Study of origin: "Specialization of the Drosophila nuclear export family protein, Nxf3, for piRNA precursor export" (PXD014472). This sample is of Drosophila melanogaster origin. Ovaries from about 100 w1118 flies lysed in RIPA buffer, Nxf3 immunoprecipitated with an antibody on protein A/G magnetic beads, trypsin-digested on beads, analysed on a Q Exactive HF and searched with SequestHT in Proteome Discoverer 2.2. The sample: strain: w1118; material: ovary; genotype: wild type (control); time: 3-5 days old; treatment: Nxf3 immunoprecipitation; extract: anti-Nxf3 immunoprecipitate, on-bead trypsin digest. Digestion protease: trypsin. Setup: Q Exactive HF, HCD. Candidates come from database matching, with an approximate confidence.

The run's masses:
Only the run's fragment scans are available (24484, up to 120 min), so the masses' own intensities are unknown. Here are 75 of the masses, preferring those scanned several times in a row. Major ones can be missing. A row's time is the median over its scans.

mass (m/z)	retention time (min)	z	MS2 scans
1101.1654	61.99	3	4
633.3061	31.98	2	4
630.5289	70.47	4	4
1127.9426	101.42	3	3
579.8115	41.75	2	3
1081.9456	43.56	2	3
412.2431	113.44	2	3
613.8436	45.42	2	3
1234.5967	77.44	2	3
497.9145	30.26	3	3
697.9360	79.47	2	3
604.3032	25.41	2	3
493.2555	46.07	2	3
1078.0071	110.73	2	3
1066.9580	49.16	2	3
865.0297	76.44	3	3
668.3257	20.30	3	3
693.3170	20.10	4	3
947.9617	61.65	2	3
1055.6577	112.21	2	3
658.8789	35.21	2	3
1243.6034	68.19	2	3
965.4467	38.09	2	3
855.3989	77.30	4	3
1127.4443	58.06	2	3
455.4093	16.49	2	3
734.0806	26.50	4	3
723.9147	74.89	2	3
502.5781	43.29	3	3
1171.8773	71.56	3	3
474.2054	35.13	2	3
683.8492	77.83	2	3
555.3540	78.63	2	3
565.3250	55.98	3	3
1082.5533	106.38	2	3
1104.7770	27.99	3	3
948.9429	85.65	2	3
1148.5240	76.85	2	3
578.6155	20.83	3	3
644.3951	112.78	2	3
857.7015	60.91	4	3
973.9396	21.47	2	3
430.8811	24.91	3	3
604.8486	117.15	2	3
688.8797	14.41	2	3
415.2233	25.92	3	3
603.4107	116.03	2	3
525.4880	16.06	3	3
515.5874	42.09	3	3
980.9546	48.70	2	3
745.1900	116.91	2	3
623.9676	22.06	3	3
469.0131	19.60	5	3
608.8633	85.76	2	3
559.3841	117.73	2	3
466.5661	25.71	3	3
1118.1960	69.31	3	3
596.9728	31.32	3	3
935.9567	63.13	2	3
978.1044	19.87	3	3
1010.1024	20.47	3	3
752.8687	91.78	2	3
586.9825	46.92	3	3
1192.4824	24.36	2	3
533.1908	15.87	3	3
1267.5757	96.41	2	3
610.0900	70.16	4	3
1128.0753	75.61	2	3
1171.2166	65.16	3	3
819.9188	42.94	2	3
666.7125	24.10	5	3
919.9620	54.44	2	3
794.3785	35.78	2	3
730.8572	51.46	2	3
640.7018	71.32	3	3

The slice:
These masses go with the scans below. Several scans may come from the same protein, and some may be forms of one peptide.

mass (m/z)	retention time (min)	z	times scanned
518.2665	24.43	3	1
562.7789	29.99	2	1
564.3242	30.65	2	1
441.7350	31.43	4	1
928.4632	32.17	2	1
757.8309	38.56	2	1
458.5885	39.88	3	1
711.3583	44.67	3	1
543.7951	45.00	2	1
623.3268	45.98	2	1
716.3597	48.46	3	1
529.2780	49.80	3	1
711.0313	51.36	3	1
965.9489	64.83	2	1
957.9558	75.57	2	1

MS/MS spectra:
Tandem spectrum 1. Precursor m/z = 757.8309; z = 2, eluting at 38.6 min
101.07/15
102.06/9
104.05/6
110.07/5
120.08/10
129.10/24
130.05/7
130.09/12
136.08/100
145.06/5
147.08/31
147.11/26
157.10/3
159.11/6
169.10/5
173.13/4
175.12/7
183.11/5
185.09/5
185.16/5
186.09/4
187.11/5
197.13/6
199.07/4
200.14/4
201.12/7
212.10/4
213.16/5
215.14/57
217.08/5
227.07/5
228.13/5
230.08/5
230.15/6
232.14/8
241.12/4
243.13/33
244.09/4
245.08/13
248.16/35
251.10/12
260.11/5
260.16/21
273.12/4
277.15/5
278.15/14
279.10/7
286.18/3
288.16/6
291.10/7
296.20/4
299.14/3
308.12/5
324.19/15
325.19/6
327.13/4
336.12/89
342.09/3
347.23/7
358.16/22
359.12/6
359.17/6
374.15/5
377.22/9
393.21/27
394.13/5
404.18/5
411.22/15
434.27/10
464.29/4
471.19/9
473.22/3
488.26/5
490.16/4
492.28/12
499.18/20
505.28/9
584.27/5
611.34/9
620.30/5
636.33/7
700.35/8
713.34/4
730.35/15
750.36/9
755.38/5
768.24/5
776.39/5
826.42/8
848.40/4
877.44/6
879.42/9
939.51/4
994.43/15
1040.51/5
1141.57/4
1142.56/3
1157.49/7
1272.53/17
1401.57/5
Peak labels: immonium Q (101.07), immonium E (102.06), immonium M (104.05), y1-H2O (129.10), y1-NH3 (130.09), immonium Y (136.08), y1 (147.11), a2 (215.14), b2 (243.13), y2 (278.15), b3 (358.16), int DEN (359.12), int NMQ (374.15), y3 (377.22), int DYD (394.13), y4-NH3 (488.26), int DENM (490.16), y4 (505.28), y5 (636.33), y6 (750.36), y8 (994.43), y9 (1157.49), y10 (1272.53), y11 (1401.57)
Peptide call: IEDYDENMQVMK (prob. 0.99)

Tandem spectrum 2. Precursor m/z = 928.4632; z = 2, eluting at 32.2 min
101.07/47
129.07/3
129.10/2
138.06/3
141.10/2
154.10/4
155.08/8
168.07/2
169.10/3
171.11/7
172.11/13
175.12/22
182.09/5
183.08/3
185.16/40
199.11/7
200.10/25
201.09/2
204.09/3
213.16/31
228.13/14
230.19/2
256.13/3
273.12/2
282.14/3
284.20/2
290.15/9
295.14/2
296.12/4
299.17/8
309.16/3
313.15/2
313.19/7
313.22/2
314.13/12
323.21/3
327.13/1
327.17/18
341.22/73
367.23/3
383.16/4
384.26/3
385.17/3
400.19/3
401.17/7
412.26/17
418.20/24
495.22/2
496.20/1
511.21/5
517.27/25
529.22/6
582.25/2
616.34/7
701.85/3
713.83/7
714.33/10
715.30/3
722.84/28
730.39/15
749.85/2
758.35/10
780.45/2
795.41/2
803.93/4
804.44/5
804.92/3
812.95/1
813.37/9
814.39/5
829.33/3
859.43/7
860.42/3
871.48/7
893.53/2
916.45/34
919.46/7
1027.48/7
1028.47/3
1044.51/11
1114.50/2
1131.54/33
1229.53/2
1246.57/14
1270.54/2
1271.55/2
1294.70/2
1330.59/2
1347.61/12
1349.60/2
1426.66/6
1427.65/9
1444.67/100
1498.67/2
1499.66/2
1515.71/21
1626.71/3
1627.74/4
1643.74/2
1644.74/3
Peak labels: immonium Q (101.07), int AP-CO (141.10), int AP (169.10), int PT-CO (171.11), int QA-CO (172.11), y1 (175.12), a2 (185.16), int PT (199.11), int QA (200.10), b2 (213.16), int VQ (228.13), y2-NH3 (273.12), y2 (290.15), int PTD-H2O (296.12), int VQA (299.17), int NVV (313.19), a3 (313.22), int PTD (314.13), b3-H2O (323.21), b3 (341.22), a4 (384.26), int APTD (385.17), int PTDS (401.17), b4 (412.26), y3 (418.20), y4 (517.27), int PTDSQ (529.22), y5 (616.34), y13-H2O++ (713.83), y13-NH3++ (714.33), y13++ (722.84), y6 (730.39), y14-NH3++ (749.85), y14++ (758.35), y15-H2O++ (813.37), y7 (859.43), y8 (916.45), parent-H2O++ (919.46), y9-NH3 (1027.48), y9 (1044.51), y10-NH3 (1114.50), y10 (1131.54), y11-NH3 (1229.53), y11 (1246.57), y12-NH3 (1330.59), y12 (1347.61), y13-H2O (1426.66), y13-NH3 (1427.65), y13 (1444.67), y14-NH3 (1498.67), y14-NH3 iso1 (1499.66), y14 (1515.71)
Peptide call: LVQAPTDSQGENVVQDR (prob. 0.99)

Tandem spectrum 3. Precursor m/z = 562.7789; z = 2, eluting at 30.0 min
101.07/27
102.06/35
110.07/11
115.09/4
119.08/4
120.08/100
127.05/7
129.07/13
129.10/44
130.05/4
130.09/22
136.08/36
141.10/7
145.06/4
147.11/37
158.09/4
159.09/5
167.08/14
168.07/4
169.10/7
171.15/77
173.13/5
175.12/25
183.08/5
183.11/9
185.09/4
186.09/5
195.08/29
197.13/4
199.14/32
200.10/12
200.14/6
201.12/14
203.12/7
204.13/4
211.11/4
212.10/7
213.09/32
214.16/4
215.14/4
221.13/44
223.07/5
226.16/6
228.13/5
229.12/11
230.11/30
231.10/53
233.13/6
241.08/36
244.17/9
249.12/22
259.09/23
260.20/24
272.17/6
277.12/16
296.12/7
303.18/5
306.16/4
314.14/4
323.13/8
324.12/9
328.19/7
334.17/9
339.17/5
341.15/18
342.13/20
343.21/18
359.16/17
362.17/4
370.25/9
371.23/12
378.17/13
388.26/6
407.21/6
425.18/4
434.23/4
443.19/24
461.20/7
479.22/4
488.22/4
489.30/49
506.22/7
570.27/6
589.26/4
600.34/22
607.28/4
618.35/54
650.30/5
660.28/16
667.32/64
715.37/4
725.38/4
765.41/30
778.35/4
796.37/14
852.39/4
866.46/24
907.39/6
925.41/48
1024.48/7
Peak labels: immonium Q (101.07), a1 (102.06), immonium F (120.08), y1-H2O (129.10), y1-NH3 (130.09), y1 (147.11), a2 (231.10), b2-H2O (241.08), b2 (259.09), y2 (260.20), int ETQ-H2O (341.15), b3-H2O (342.13), int ETQ (359.16), y3-H2O (370.25), y3-NH3 (371.23), int ETF (378.17), y3 (388.26), int TFET (479.22), y4 (489.30), int FETQ (506.22), y5-H2O (600.34), y5 (618.35), y6 (765.41), y7 (866.46)
Peptide call: EETFETQIK (prob. 0.99)

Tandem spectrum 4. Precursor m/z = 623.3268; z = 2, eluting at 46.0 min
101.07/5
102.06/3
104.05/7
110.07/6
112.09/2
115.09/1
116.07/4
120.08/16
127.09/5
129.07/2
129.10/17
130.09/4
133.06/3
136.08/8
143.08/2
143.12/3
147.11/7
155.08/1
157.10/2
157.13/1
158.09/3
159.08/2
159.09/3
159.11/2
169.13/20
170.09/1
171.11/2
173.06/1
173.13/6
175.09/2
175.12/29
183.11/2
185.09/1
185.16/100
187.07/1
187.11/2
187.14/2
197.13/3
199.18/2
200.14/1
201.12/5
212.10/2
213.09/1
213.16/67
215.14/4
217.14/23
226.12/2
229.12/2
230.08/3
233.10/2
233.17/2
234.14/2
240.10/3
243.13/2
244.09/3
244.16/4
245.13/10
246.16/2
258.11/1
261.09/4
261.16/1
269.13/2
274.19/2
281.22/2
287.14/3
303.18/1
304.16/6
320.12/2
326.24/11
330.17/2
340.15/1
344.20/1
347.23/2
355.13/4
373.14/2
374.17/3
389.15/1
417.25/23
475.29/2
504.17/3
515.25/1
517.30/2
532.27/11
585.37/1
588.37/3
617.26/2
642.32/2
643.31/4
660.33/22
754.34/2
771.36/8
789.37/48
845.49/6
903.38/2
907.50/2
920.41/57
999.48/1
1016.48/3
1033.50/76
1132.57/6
Peak labels: immonium Q (101.07), immonium E (102.06), immonium M (104.05), immonium R-NH3 (112.09), y1-NH3 (158.09), y1 (175.12), a2 (185.16), int DL-CO (201.12), b2 (213.16), int LE-CO (215.14), int LM-CO (217.14), int DL (229.12), int ME-CO (233.10), int EQ-H2O (240.10), int LE (243.13), int QD (244.09), int LM (245.13), int EQ (258.11), int ME (261.09), y2-NH3 (287.14), y2 (304.16), b3 (326.24), int VLM (344.20), int EQD-H2O (355.13), int EQD (373.14), int LME (374.17), int MEQ (389.15), y3 (417.25), int MEQD (504.17), y4-NH3 (515.25), y4 (532.27), y5-H2O (642.32), y5-NH3 (643.31), y5 (660.33), y6-H2O (771.36), y6 (789.37), y7-NH3 (903.38), y7 (920.41), y8-NH3 (1016.48), y8 (1033.50), y9 (1132.57)
Peptide call: LVLMEQDLER (prob. 0.90)

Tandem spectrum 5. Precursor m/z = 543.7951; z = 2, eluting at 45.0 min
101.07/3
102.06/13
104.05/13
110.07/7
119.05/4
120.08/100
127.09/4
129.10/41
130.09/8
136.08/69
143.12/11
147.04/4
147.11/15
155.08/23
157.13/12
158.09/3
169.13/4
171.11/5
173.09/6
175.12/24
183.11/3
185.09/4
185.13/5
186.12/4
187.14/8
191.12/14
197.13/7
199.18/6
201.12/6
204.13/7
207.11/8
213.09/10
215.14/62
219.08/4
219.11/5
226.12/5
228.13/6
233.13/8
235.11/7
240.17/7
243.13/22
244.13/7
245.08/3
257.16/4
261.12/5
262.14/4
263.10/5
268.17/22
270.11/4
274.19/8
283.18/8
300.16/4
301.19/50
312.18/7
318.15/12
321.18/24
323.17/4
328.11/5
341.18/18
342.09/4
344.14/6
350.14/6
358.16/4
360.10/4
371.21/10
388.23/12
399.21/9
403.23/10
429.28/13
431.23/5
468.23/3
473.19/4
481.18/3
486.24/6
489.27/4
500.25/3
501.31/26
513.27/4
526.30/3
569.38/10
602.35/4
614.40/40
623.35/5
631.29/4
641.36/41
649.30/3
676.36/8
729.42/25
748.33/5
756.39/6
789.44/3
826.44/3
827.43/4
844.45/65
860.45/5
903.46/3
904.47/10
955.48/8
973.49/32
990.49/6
Peak labels: immonium E (102.06), y1-NH3 (158.09), y1 (175.12), a2 (215.14), b2 (243.13), y2-NH3 (257.16), y2 (274.19), int EDD-H2O (342.09), int DDL (344.14), b3 (358.16), int EDD (360.10), y3-NH3 (371.21), y3 (388.23), b4 (473.19), y4 (501.31), y5 (614.40), y6 (729.42), y7-H2O (826.44), y7-NH3 (827.43), y7 (844.45), y8-H2O (955.48), y8 (973.49)
Peptide call: LEDDLLNVR (prob. 0.99)

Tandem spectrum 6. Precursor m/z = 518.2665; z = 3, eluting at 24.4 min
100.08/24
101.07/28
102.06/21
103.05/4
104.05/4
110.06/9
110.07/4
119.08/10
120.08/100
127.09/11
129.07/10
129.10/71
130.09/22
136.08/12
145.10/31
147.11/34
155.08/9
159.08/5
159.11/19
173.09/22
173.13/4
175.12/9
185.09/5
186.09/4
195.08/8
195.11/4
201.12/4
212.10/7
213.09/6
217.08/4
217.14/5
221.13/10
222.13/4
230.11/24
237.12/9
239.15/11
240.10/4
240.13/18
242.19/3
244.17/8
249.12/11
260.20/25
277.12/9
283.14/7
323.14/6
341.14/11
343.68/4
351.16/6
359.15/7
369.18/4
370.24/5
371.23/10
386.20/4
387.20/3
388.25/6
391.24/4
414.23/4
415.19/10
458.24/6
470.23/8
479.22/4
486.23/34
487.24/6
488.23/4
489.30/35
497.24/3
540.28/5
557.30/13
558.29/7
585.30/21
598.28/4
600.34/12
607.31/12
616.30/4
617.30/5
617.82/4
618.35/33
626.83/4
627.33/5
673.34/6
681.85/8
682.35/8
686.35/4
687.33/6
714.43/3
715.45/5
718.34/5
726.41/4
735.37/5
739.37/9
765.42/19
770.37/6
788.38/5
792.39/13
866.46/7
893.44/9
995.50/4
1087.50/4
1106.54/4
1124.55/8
Against scan 3, the neutral mass is about 428.23 Da heavier. Shared peaks include scan 3's y1, y2, y3, y4, y5, y6 and y7. Moved by the same mass: scan 3's b2 to 687.33 (b6 here).
Peak labels: immonium Q (101.07), immonium E (102.06), immonium F (120.08), y1-H2O (129.10), y1-NH3 (130.09), a2 (145.10), y1 (147.11), b2-H2O (155.08), b2 (173.09), y2-H2O (242.19), y2 (260.20), b3-H2O (283.14), y3-H2O (370.24), y3-NH3 (371.23), int QKE (386.20), y3 (388.25), y4 (489.30), b5-H2O (540.28), b5 (558.29), y5-H2O (600.34), y10-H2O++ (617.82), y5 (618.35), y10++ (626.83), y10++ iso1 (627.33), y11-H2O++ (681.85), y11-NH3++ (682.35), b6 (687.33), y6 (765.42), b7-H2O (770.37), b7 (788.38), y7 (866.46), y8 (995.50), y9-H2O (1106.54), y9 (1124.55)
Peptide call: ATQKEETFETQIK (prob. 0.99)

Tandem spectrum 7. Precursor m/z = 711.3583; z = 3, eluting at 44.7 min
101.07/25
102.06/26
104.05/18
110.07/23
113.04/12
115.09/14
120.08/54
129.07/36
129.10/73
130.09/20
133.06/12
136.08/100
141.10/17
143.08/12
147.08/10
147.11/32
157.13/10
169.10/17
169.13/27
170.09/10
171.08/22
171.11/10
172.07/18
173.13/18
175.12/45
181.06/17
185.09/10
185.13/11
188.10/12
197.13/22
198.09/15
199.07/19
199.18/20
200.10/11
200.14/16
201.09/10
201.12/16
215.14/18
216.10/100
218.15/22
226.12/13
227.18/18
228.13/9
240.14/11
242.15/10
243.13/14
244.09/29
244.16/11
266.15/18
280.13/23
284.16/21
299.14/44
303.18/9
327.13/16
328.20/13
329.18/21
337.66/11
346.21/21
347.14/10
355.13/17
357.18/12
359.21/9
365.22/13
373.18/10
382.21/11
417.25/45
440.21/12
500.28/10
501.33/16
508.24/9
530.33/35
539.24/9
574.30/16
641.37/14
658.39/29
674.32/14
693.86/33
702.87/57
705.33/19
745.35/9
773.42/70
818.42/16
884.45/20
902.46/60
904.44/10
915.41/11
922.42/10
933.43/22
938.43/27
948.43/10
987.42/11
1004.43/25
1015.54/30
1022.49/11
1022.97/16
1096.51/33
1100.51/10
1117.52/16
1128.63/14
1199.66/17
Peak labels: immonium Q (101.07), immonium E (102.06), immonium M (104.05), y1-H2O (129.10), y1-NH3 (130.09), y1 (147.11), a2 (188.10), b2-H2O (198.09), b2-NH3 (199.07), y2-H2O (200.14), y2-NH3 (201.12), b2 (216.10), y2 (218.15), y3-H2O (328.20), y3-NH3 (329.18), y3 (346.21), b3 (347.14), int N[+0.9840]QL (357.18), y4 (417.25), y5 (530.33), y6-NH3 (641.37), y6 (658.39), y7 (773.42), y8-H2O (884.45), y8 (902.46), b9 (1004.43), y9 (1015.54), b10 (1117.52), y10 (1128.63), y11 (1199.66)
Peptide call: TNMEDDKVALLEN[+0.9840]QLAQAK (prob. 0.98)

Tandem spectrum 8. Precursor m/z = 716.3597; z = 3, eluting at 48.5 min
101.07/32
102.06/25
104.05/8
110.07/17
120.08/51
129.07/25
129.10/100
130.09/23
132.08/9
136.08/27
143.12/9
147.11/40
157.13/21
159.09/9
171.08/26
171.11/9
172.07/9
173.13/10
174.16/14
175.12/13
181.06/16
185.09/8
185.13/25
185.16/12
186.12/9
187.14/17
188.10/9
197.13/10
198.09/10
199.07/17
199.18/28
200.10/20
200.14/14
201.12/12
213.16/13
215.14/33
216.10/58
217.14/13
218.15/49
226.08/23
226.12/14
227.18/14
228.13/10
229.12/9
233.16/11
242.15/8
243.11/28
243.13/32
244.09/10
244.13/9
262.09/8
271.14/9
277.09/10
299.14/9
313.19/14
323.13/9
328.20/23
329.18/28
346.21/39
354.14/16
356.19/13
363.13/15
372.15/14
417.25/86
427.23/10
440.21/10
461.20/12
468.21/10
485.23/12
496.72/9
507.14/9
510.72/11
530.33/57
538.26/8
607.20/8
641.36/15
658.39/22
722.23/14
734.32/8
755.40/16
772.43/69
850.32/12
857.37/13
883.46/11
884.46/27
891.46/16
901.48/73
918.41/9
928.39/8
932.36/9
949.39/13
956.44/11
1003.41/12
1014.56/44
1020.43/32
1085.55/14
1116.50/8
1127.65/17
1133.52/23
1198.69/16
Relative to scan 7, the neutral mass is about 15.00 Da heavier. Recurring here: that scan's b2, y1, y2, y3, y4, y5 and y6.
Peak labels: immonium Q (101.07), immonium E (102.06), immonium M (104.05), y1-H2O (129.10), y1-NH3 (130.09), int VA-CO (143.12), y1 (147.11), int AL-CO (157.13), int VA (171.11), int AL (185.13), a2 (188.10), b2-H2O (198.09), b2-NH3 (199.07), int LL-CO (199.18), int AQ (200.10), y2-H2O (200.14), y2-NH3 (201.12), int LE-CO (215.14), b2 (216.10), y2 (218.15), int EN-H2O (226.08), int LL (227.18), int QL (242.15), int NQ (243.11), int LE (243.13), int EN (244.09), int DK (244.13), int NM[+15.9949] (262.09), int AQA (271.14), int M[+15.9949]E (277.09), b3-CH4SO (299.14), int QLA (313.19), y3-H2O (328.20), y3-NH3 (329.18), y3 (346.21), int ENQ-H2O (354.14), int NQL (356.19), b3 (363.13), int ENQ (372.15), y4 (417.25), int LENQ (485.23), int M[+15.9949]EDD (507.14), b9++ (510.72), y5 (530.33), b5 (607.20), y6-NH3 (641.36), y6 (658.39), b6 (722.23), y7-NH3 (755.40), y7 (772.43), b7 (850.32), y8-H2O (883.46), y8 (901.48), b8-NH3 (932.36), b8 (949.39), b9-CH4SO (956.44), b9-NH3 (1003.41), y9 (1014.56), b9 (1020.43), b10-NH3 (1116.50), y10 (1127.65), b10 (1133.52), y11 (1198.69)
Peptide call: TNM[+15.9949]EDDKVALLENQLAQAK (prob. 0.99)

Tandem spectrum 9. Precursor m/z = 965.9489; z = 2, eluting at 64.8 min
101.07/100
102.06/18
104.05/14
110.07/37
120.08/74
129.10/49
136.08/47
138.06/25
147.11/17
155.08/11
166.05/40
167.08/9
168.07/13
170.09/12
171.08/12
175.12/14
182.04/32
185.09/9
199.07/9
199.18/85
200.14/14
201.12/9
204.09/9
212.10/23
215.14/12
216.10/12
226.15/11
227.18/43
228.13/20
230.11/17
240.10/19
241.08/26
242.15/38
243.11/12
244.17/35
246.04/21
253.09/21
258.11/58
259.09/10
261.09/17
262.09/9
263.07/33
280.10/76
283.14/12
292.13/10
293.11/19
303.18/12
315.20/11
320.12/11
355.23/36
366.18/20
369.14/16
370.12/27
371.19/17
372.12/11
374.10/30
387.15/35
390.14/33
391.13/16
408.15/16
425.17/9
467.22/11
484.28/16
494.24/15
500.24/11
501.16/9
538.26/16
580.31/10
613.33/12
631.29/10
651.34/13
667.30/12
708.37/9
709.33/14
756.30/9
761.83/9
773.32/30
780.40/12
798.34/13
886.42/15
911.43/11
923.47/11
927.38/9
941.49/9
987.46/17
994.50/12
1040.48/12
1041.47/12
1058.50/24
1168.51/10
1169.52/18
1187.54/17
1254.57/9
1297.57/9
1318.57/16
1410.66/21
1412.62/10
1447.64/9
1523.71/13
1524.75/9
Peak labels: immonium Q (101.07), immonium E (102.06), immonium M (104.05), immonium H (110.07), y1 (166.05), a2 (199.18), y2-CH4SO (216.10), b2 (227.18), y2-H2O (262.09), y2-NH3 (263.07), y2 (280.10), b3 (355.23), int LHD (366.18), int QEE-H2O (369.14), int LQE (371.19), int QEE (387.15), y3-H2O (390.14), y3-NH3 (391.13), y3 (408.15), int TLHD (467.22), b4 (484.28), y8++ (494.24), int LQEE (500.24), b5 (613.33), y6-CH4SO (709.33), y6-NH3 (756.30), y6 (773.32), y7 (886.42), y8 (987.46), y9-CH4SO (994.50), y9-H2O (1040.48), y9-NH3 (1041.47), y9 (1058.50), y10-H2O (1169.52), y10 (1187.54), y11 (1318.57), b12 (1410.66), y12 (1447.64)
Peptide call: LLQEEMEATLHDIQNM[+15.9949] (prob. 0.99)

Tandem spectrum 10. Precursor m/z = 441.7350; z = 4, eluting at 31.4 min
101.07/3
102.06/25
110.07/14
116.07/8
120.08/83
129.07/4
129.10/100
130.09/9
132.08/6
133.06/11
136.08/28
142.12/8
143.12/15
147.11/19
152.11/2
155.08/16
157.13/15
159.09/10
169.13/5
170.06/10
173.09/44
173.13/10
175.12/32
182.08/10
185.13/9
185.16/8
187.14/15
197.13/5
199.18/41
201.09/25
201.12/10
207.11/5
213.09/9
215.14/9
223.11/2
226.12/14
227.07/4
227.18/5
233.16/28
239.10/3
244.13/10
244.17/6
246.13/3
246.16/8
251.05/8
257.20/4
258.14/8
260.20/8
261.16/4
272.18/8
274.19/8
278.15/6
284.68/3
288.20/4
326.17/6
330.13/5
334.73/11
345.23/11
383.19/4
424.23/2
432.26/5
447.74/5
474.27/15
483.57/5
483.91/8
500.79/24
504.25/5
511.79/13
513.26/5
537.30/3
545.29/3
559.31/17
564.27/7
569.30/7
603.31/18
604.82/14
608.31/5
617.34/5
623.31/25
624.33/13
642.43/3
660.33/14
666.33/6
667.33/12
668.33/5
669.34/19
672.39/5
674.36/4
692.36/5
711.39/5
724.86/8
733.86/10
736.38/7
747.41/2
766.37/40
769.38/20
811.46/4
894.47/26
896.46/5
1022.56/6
Peak labels: immonium E (102.06), immonium Y (136.08), y1 (175.12), a2 (199.18), b2 (227.18), y2 (246.16), int AEE (330.13), y3 (345.23), y7++ (447.74), y4 (474.27), y8++ (511.79), y13+++ (513.26), y9++ (569.30), y5 (603.31), y10++ (604.82), y11-H2O++ (660.33), y11++ (669.34), y12-H2O++ (724.86), y12++ (733.86), y6 (766.37), y13++ (769.38), y7 (894.47), y8 (1022.56)
Peptide call: LIAEEADKKYEEVAR (prob. 0.99)

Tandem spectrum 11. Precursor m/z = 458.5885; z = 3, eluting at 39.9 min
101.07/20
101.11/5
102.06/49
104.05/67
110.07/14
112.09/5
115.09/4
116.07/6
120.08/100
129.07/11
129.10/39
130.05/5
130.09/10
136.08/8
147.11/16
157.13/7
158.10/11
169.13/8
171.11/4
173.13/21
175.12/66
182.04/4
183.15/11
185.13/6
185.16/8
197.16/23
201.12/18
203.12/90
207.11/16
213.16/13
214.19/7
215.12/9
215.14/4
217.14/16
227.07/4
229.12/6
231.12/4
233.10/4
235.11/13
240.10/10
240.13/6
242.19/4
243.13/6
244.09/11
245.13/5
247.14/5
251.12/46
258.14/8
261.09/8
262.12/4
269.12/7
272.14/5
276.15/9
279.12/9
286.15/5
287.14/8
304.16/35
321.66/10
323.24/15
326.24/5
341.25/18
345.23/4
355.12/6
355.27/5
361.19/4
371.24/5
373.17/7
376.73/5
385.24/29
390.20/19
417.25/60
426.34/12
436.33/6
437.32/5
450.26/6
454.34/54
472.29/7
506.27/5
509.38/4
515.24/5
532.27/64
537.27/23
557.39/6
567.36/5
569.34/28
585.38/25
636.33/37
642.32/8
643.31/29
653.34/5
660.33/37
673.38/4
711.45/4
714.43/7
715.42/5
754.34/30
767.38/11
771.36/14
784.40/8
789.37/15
Compared with scan 4, the neutral mass is about 128.10 Da heavier. Shared peaks include that scan's y1, y2, y3, y4, y5 and y6. Shifted by that mass: scan 4's b2 to 341.25 (b3 here), b3 to 454.34 (b4 here).
Peak labels: immonium Q (101.07), a1 (101.11), immonium E (102.06), immonium M (104.05), immonium R-NH3 (112.09), y1 (175.12), a2 (214.19), b2 (242.19), y2-H2O (286.15), y2-NH3 (287.14), y2 (304.16), y5-H2O++ (321.66), b3-H2O (323.24), int LVL (326.24), b3 (341.25), y3 (417.25), a4 (426.34), b4-H2O (436.33), b4-NH3 (437.32), b4 (454.34), y4-NH3 (515.24), y4 (532.27), a5 (557.39), b5 (585.38), y5-H2O (642.32), y5-NH3 (643.31), y5 (660.33), b6 (714.43), y6-H2O (771.36), y6 (789.37)
Peptide call: KLVLMEQDLER (prob. 0.99)

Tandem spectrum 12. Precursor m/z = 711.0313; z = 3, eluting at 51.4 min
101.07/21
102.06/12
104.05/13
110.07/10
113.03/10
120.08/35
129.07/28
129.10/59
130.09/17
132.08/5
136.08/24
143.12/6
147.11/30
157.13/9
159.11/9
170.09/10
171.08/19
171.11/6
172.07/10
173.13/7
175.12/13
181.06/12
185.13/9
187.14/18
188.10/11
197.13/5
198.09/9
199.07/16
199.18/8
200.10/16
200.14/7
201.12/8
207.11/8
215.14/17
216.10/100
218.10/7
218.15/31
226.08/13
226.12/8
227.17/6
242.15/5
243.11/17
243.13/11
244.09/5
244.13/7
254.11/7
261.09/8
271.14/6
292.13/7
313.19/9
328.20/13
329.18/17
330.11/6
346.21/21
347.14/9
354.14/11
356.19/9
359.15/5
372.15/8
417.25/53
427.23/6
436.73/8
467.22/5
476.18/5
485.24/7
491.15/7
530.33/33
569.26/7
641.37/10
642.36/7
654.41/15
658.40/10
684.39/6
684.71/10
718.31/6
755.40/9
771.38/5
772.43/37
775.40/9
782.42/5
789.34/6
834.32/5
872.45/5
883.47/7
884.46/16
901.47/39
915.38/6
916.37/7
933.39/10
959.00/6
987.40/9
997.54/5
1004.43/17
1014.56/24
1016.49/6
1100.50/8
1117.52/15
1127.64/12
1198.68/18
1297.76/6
Relative to scan 7, the neutral mass is about 0.98 Da lighter. Recurring here: that scan's b3, b9, b10, y1, y2, y3, y4 and y5. Shifted by that mass: that scan's y7 to 772.43, y8 to 901.47, y9 to 1014.56, y10 to 1127.64, y11 to 1198.68.
Peak labels: immonium Q (101.07), immonium E (102.06), immonium M (104.05), y1-H2O (129.10), y1-NH3 (130.09), int VA-CO (143.12), y1 (147.11), int AL-CO (157.13), int VA (171.11), int AL (185.13), a2 (188.10), b2-H2O (198.09), b2-NH3 (199.07), int LL-CO (199.18), int AQ (200.10), y2-H2O (200.14), y2-NH3 (201.12), int LE-CO (215.14), b2 (216.10), y2 (218.15), int EN-H2O (226.08), int LL (227.17), int QL (242.15), int NQ (243.11), int LE (243.13), int EN (244.09), int DK (244.13), int ME (261.09), int AQA (271.14), int QLA (313.19), y3-H2O (328.20), y3-NH3 (329.18), b3-NH3 (330.11), y3 (346.21), b3 (347.14), int ENQ-H2O (354.14), int NQL (356.19), int DDK (359.15), int ENQ (372.15), y4 (417.25), int NQLA (427.23), b4 (476.18), int LENQ (485.24), int MEDD (491.15), y5 (530.33), y6-NH3 (641.37), y7-NH3 (755.40), y7 (772.43), b7 (834.32), y8-H2O (883.47), y8 (901.47), b8-H2O (915.38), b8-NH3 (916.37), b8 (933.39), b9-NH3 (987.40), y9-NH3 (997.54), b9 (1004.43), y9 (1014.56), b10-NH3 (1100.50), b10 (1117.52), y10 (1127.64), y11 (1198.68)
Peptide call: TNMEDDKVALLENQLAQAK (prob. 0.99)

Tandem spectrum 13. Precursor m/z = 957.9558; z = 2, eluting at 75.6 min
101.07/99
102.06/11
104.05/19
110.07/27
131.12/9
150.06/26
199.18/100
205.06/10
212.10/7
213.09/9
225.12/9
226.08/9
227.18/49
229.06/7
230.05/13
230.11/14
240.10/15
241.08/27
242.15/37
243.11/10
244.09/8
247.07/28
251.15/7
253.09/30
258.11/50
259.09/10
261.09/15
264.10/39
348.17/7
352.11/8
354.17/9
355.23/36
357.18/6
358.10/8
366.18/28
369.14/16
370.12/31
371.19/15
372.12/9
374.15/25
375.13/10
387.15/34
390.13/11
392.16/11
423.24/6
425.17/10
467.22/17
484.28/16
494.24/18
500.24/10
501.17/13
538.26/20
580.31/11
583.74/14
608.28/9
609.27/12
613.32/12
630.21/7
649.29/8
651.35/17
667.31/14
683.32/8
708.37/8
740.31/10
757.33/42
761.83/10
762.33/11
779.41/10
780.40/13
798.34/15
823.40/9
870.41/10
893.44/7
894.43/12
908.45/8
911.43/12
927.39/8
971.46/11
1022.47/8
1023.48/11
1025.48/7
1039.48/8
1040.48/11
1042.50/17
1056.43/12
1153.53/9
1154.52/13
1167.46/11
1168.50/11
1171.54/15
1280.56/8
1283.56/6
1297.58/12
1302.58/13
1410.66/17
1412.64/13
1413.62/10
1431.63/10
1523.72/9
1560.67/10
Compared with scan 9, the neutral mass is about 15.99 Da lighter. Recurring here: that scan's b2, b3, b4, b5 and b12. Shifted by that mass: scan 9's y3 to 392.16, y6 to 757.33, y8 to 971.46, y9 to 1042.50, y10 to 1171.54.
Peak labels: immonium Q (101.07), immonium E (102.06), immonium M (104.05), immonium H (110.07), y1 (150.06), a2 (199.18), b2 (227.18), y2-NH3 (247.07), y2 (264.10), b3 (355.23), int DIQ (357.18), int LHD (366.18), int QEE-H2O (369.14), int LQE (371.19), int EEM-H2O (372.12), y3-H2O (374.15), y3-NH3 (375.13), int QEE (387.15), int EEM (390.13), y3 (392.16), int ATLH (423.24), int TLHD (467.22), b4 (484.28), int HDIQ (494.24), b5 (613.32), y6-NH3 (740.31), y6 (757.33), y7 (870.41), y8 (971.46), y9-NH3 (1025.48), y9 (1042.50), y10-H2O (1153.53), y10-NH3 (1154.52), y10 (1171.54), y11 (1302.58), b12 (1410.66), y12-H2O (1413.62), y12 (1431.63), y13 (1560.67)
Peptide call: LLQEEMEATLHDIQNM (prob. 0.99)

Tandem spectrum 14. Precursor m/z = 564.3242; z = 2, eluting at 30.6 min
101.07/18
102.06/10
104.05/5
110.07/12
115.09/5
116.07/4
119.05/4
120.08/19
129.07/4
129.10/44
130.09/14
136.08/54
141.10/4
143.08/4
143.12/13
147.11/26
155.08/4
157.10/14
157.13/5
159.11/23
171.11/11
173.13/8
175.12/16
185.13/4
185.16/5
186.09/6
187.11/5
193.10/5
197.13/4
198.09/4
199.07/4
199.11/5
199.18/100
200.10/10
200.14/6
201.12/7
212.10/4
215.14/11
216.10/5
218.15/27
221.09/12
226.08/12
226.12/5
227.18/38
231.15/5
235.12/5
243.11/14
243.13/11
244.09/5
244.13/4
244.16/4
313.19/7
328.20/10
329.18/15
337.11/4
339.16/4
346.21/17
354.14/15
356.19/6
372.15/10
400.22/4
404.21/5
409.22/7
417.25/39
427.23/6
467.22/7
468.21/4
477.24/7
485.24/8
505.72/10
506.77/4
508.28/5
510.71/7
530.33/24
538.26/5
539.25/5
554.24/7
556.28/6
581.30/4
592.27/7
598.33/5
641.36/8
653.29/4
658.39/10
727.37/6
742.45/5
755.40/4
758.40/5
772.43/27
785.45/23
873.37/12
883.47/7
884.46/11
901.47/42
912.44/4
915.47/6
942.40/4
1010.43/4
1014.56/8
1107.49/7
Relative to scan 12, this peptide measures about 1003.44 Da lighter. The peaks in common include scan 12's y1, y2, y3, y4, y5, y7, y8 and y9.
Peak labels: immonium Q (101.07), immonium E (102.06), y1-H2O (129.10), y1-NH3 (130.09), y1 (147.11), a2 (199.18), y2-H2O (200.14), y2-NH3 (201.12), y2 (218.15), b2 (227.18), int QLA (313.19), y3-H2O (328.20), y3-NH3 (329.18), y3 (346.21), int ENQ-H2O (354.14), int ENQ (372.15), y4-NH3 (400.22), y4 (417.25), int NQLA (427.23), int LENQ (485.24), y5 (530.33), b5-NH3 (581.30), y6-NH3 (641.36), y6 (658.39), y7-NH3 (755.40), y7 (772.43), y8-H2O (883.47), y8-NH3 (884.46), y8 (901.47), y9 (1014.56)
Peptide call: LLENQLAQAK (prob. 0.99)

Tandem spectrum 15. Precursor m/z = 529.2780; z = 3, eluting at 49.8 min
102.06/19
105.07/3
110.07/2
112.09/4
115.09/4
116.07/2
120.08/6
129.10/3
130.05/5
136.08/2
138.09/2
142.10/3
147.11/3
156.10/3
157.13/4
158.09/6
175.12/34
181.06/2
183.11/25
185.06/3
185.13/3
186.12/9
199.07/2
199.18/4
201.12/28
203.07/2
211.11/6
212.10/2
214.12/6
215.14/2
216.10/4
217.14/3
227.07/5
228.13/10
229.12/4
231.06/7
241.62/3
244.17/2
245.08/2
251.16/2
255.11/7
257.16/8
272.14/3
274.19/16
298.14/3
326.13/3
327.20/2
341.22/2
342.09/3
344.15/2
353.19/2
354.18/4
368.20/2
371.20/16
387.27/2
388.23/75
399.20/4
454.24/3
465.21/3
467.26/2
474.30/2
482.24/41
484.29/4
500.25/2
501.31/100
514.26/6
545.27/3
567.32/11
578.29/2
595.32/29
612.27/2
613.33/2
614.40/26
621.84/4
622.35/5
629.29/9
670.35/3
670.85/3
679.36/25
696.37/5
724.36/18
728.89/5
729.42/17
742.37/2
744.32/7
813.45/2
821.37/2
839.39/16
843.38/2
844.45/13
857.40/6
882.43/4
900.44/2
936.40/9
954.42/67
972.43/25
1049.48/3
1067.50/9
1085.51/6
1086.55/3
Relative to scan 5, this peptide measures about 499.24 Da heavier. The peaks in common include scan 5's y1, y2, y3, y4, y5, y6 and y7. Moved by the same mass: that scan's b2 to 742.37 (b6 here), b3 to 857.40 (b7 here), b4 to 972.43 (b8 here).
Peak labels: a1 (102.06), immonium R-NH3 (112.09), y1-NH3 (158.09), y1 (175.12), int NV-CO (186.12), a2 (201.12), int DD-CO (203.07), b2-H2O (211.11), int NV (214.12), int ED-H2O (227.07), int LN (228.13), b2 (229.12), int DD (231.06), b4-H2O++ (241.62), int ED (245.08), y4++ (251.16), y2-NH3 (257.16), int DR (272.14), y2 (274.19), b3-H2O (326.13), int LNV (327.20), int LLN (341.22), b3 (344.15), y3-NH3 (371.20), y3 (388.23), b4-H2O (482.24), b4 (500.25), y4 (501.31), int DRLE (514.26), b5-H2O (595.32), b5 (613.33), y5 (614.40), y10++ (621.84), y10++ iso1 (622.35), y11-H2O++ (670.35), y11-NH3++ (670.85), y11++ (679.36), b6-H2O (724.36), y12++ (728.89), y6 (729.42), b6 (742.37), b7-H2O (839.39), y7 (844.45), b7 (857.40), b8-H2O (954.42), b8 (972.43), b9-H2O (1067.50), b9 (1085.51)
Peptide call: EVDRLEDDLLNVR (prob. 0.99)

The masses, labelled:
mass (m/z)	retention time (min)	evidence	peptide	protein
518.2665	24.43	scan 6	ATQKEETFETQIK	Tm1 (or a close relative)
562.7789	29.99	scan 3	EETFETQIK	Tm1 (or a close relative)
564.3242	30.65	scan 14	LLENQLAQAK	Tm1 (or a close relative)
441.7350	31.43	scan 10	LIAEEADKKYEEVAR	Tm1 (or a close relative)
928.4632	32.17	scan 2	LVQAPTDSQGENVVQDR	pav
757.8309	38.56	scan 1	IEDYDENMQVMK	pav
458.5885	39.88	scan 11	KLVLMEQDLER	Tm1 (or a close relative)
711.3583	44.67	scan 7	TNMEDDKVALLEN[+0.9840]QLAQAK	Tm1 (or a close relative)
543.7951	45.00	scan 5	LEDDLLNVR	Tm1 (or a close relative)
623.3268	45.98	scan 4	LVLMEQDLER	Tm1 (or a close relative)
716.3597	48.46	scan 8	TNM[+15.9949]EDDKVALLENQLAQAK	Tm1 (or a close relative)
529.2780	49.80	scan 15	EVDRLEDDLLNVR	Tm1 (or a close relative)
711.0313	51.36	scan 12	TNMEDDKVALLENQLAQAK	Tm1 (or a close relative)
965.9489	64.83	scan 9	LLQEEMEATLHDIQNM[+15.9949]	Tm1 (or a close relative)
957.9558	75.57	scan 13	LLQEEMEATLHDIQNM	Tm1 (or a close relative)

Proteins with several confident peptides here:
- Scans 1 and 2: 2 peptides of Kinesin-like protein (pav, Q8SXT9). These scans cover residues 321-337 and 433-444 of its 887 residues.
- Scans 3, 4, 5, 6, 7, 8, 9, 10, 11, 12, 13, 14 and 15: 10 peptides of Isoform A of Tropomyosin-1, isoforms 9A/A/B (Tm1, P06754-2). These scans cover residues 102-146, 182-194, 220-232 and 237-252 of its 252 residues. Each could also come from a close relative.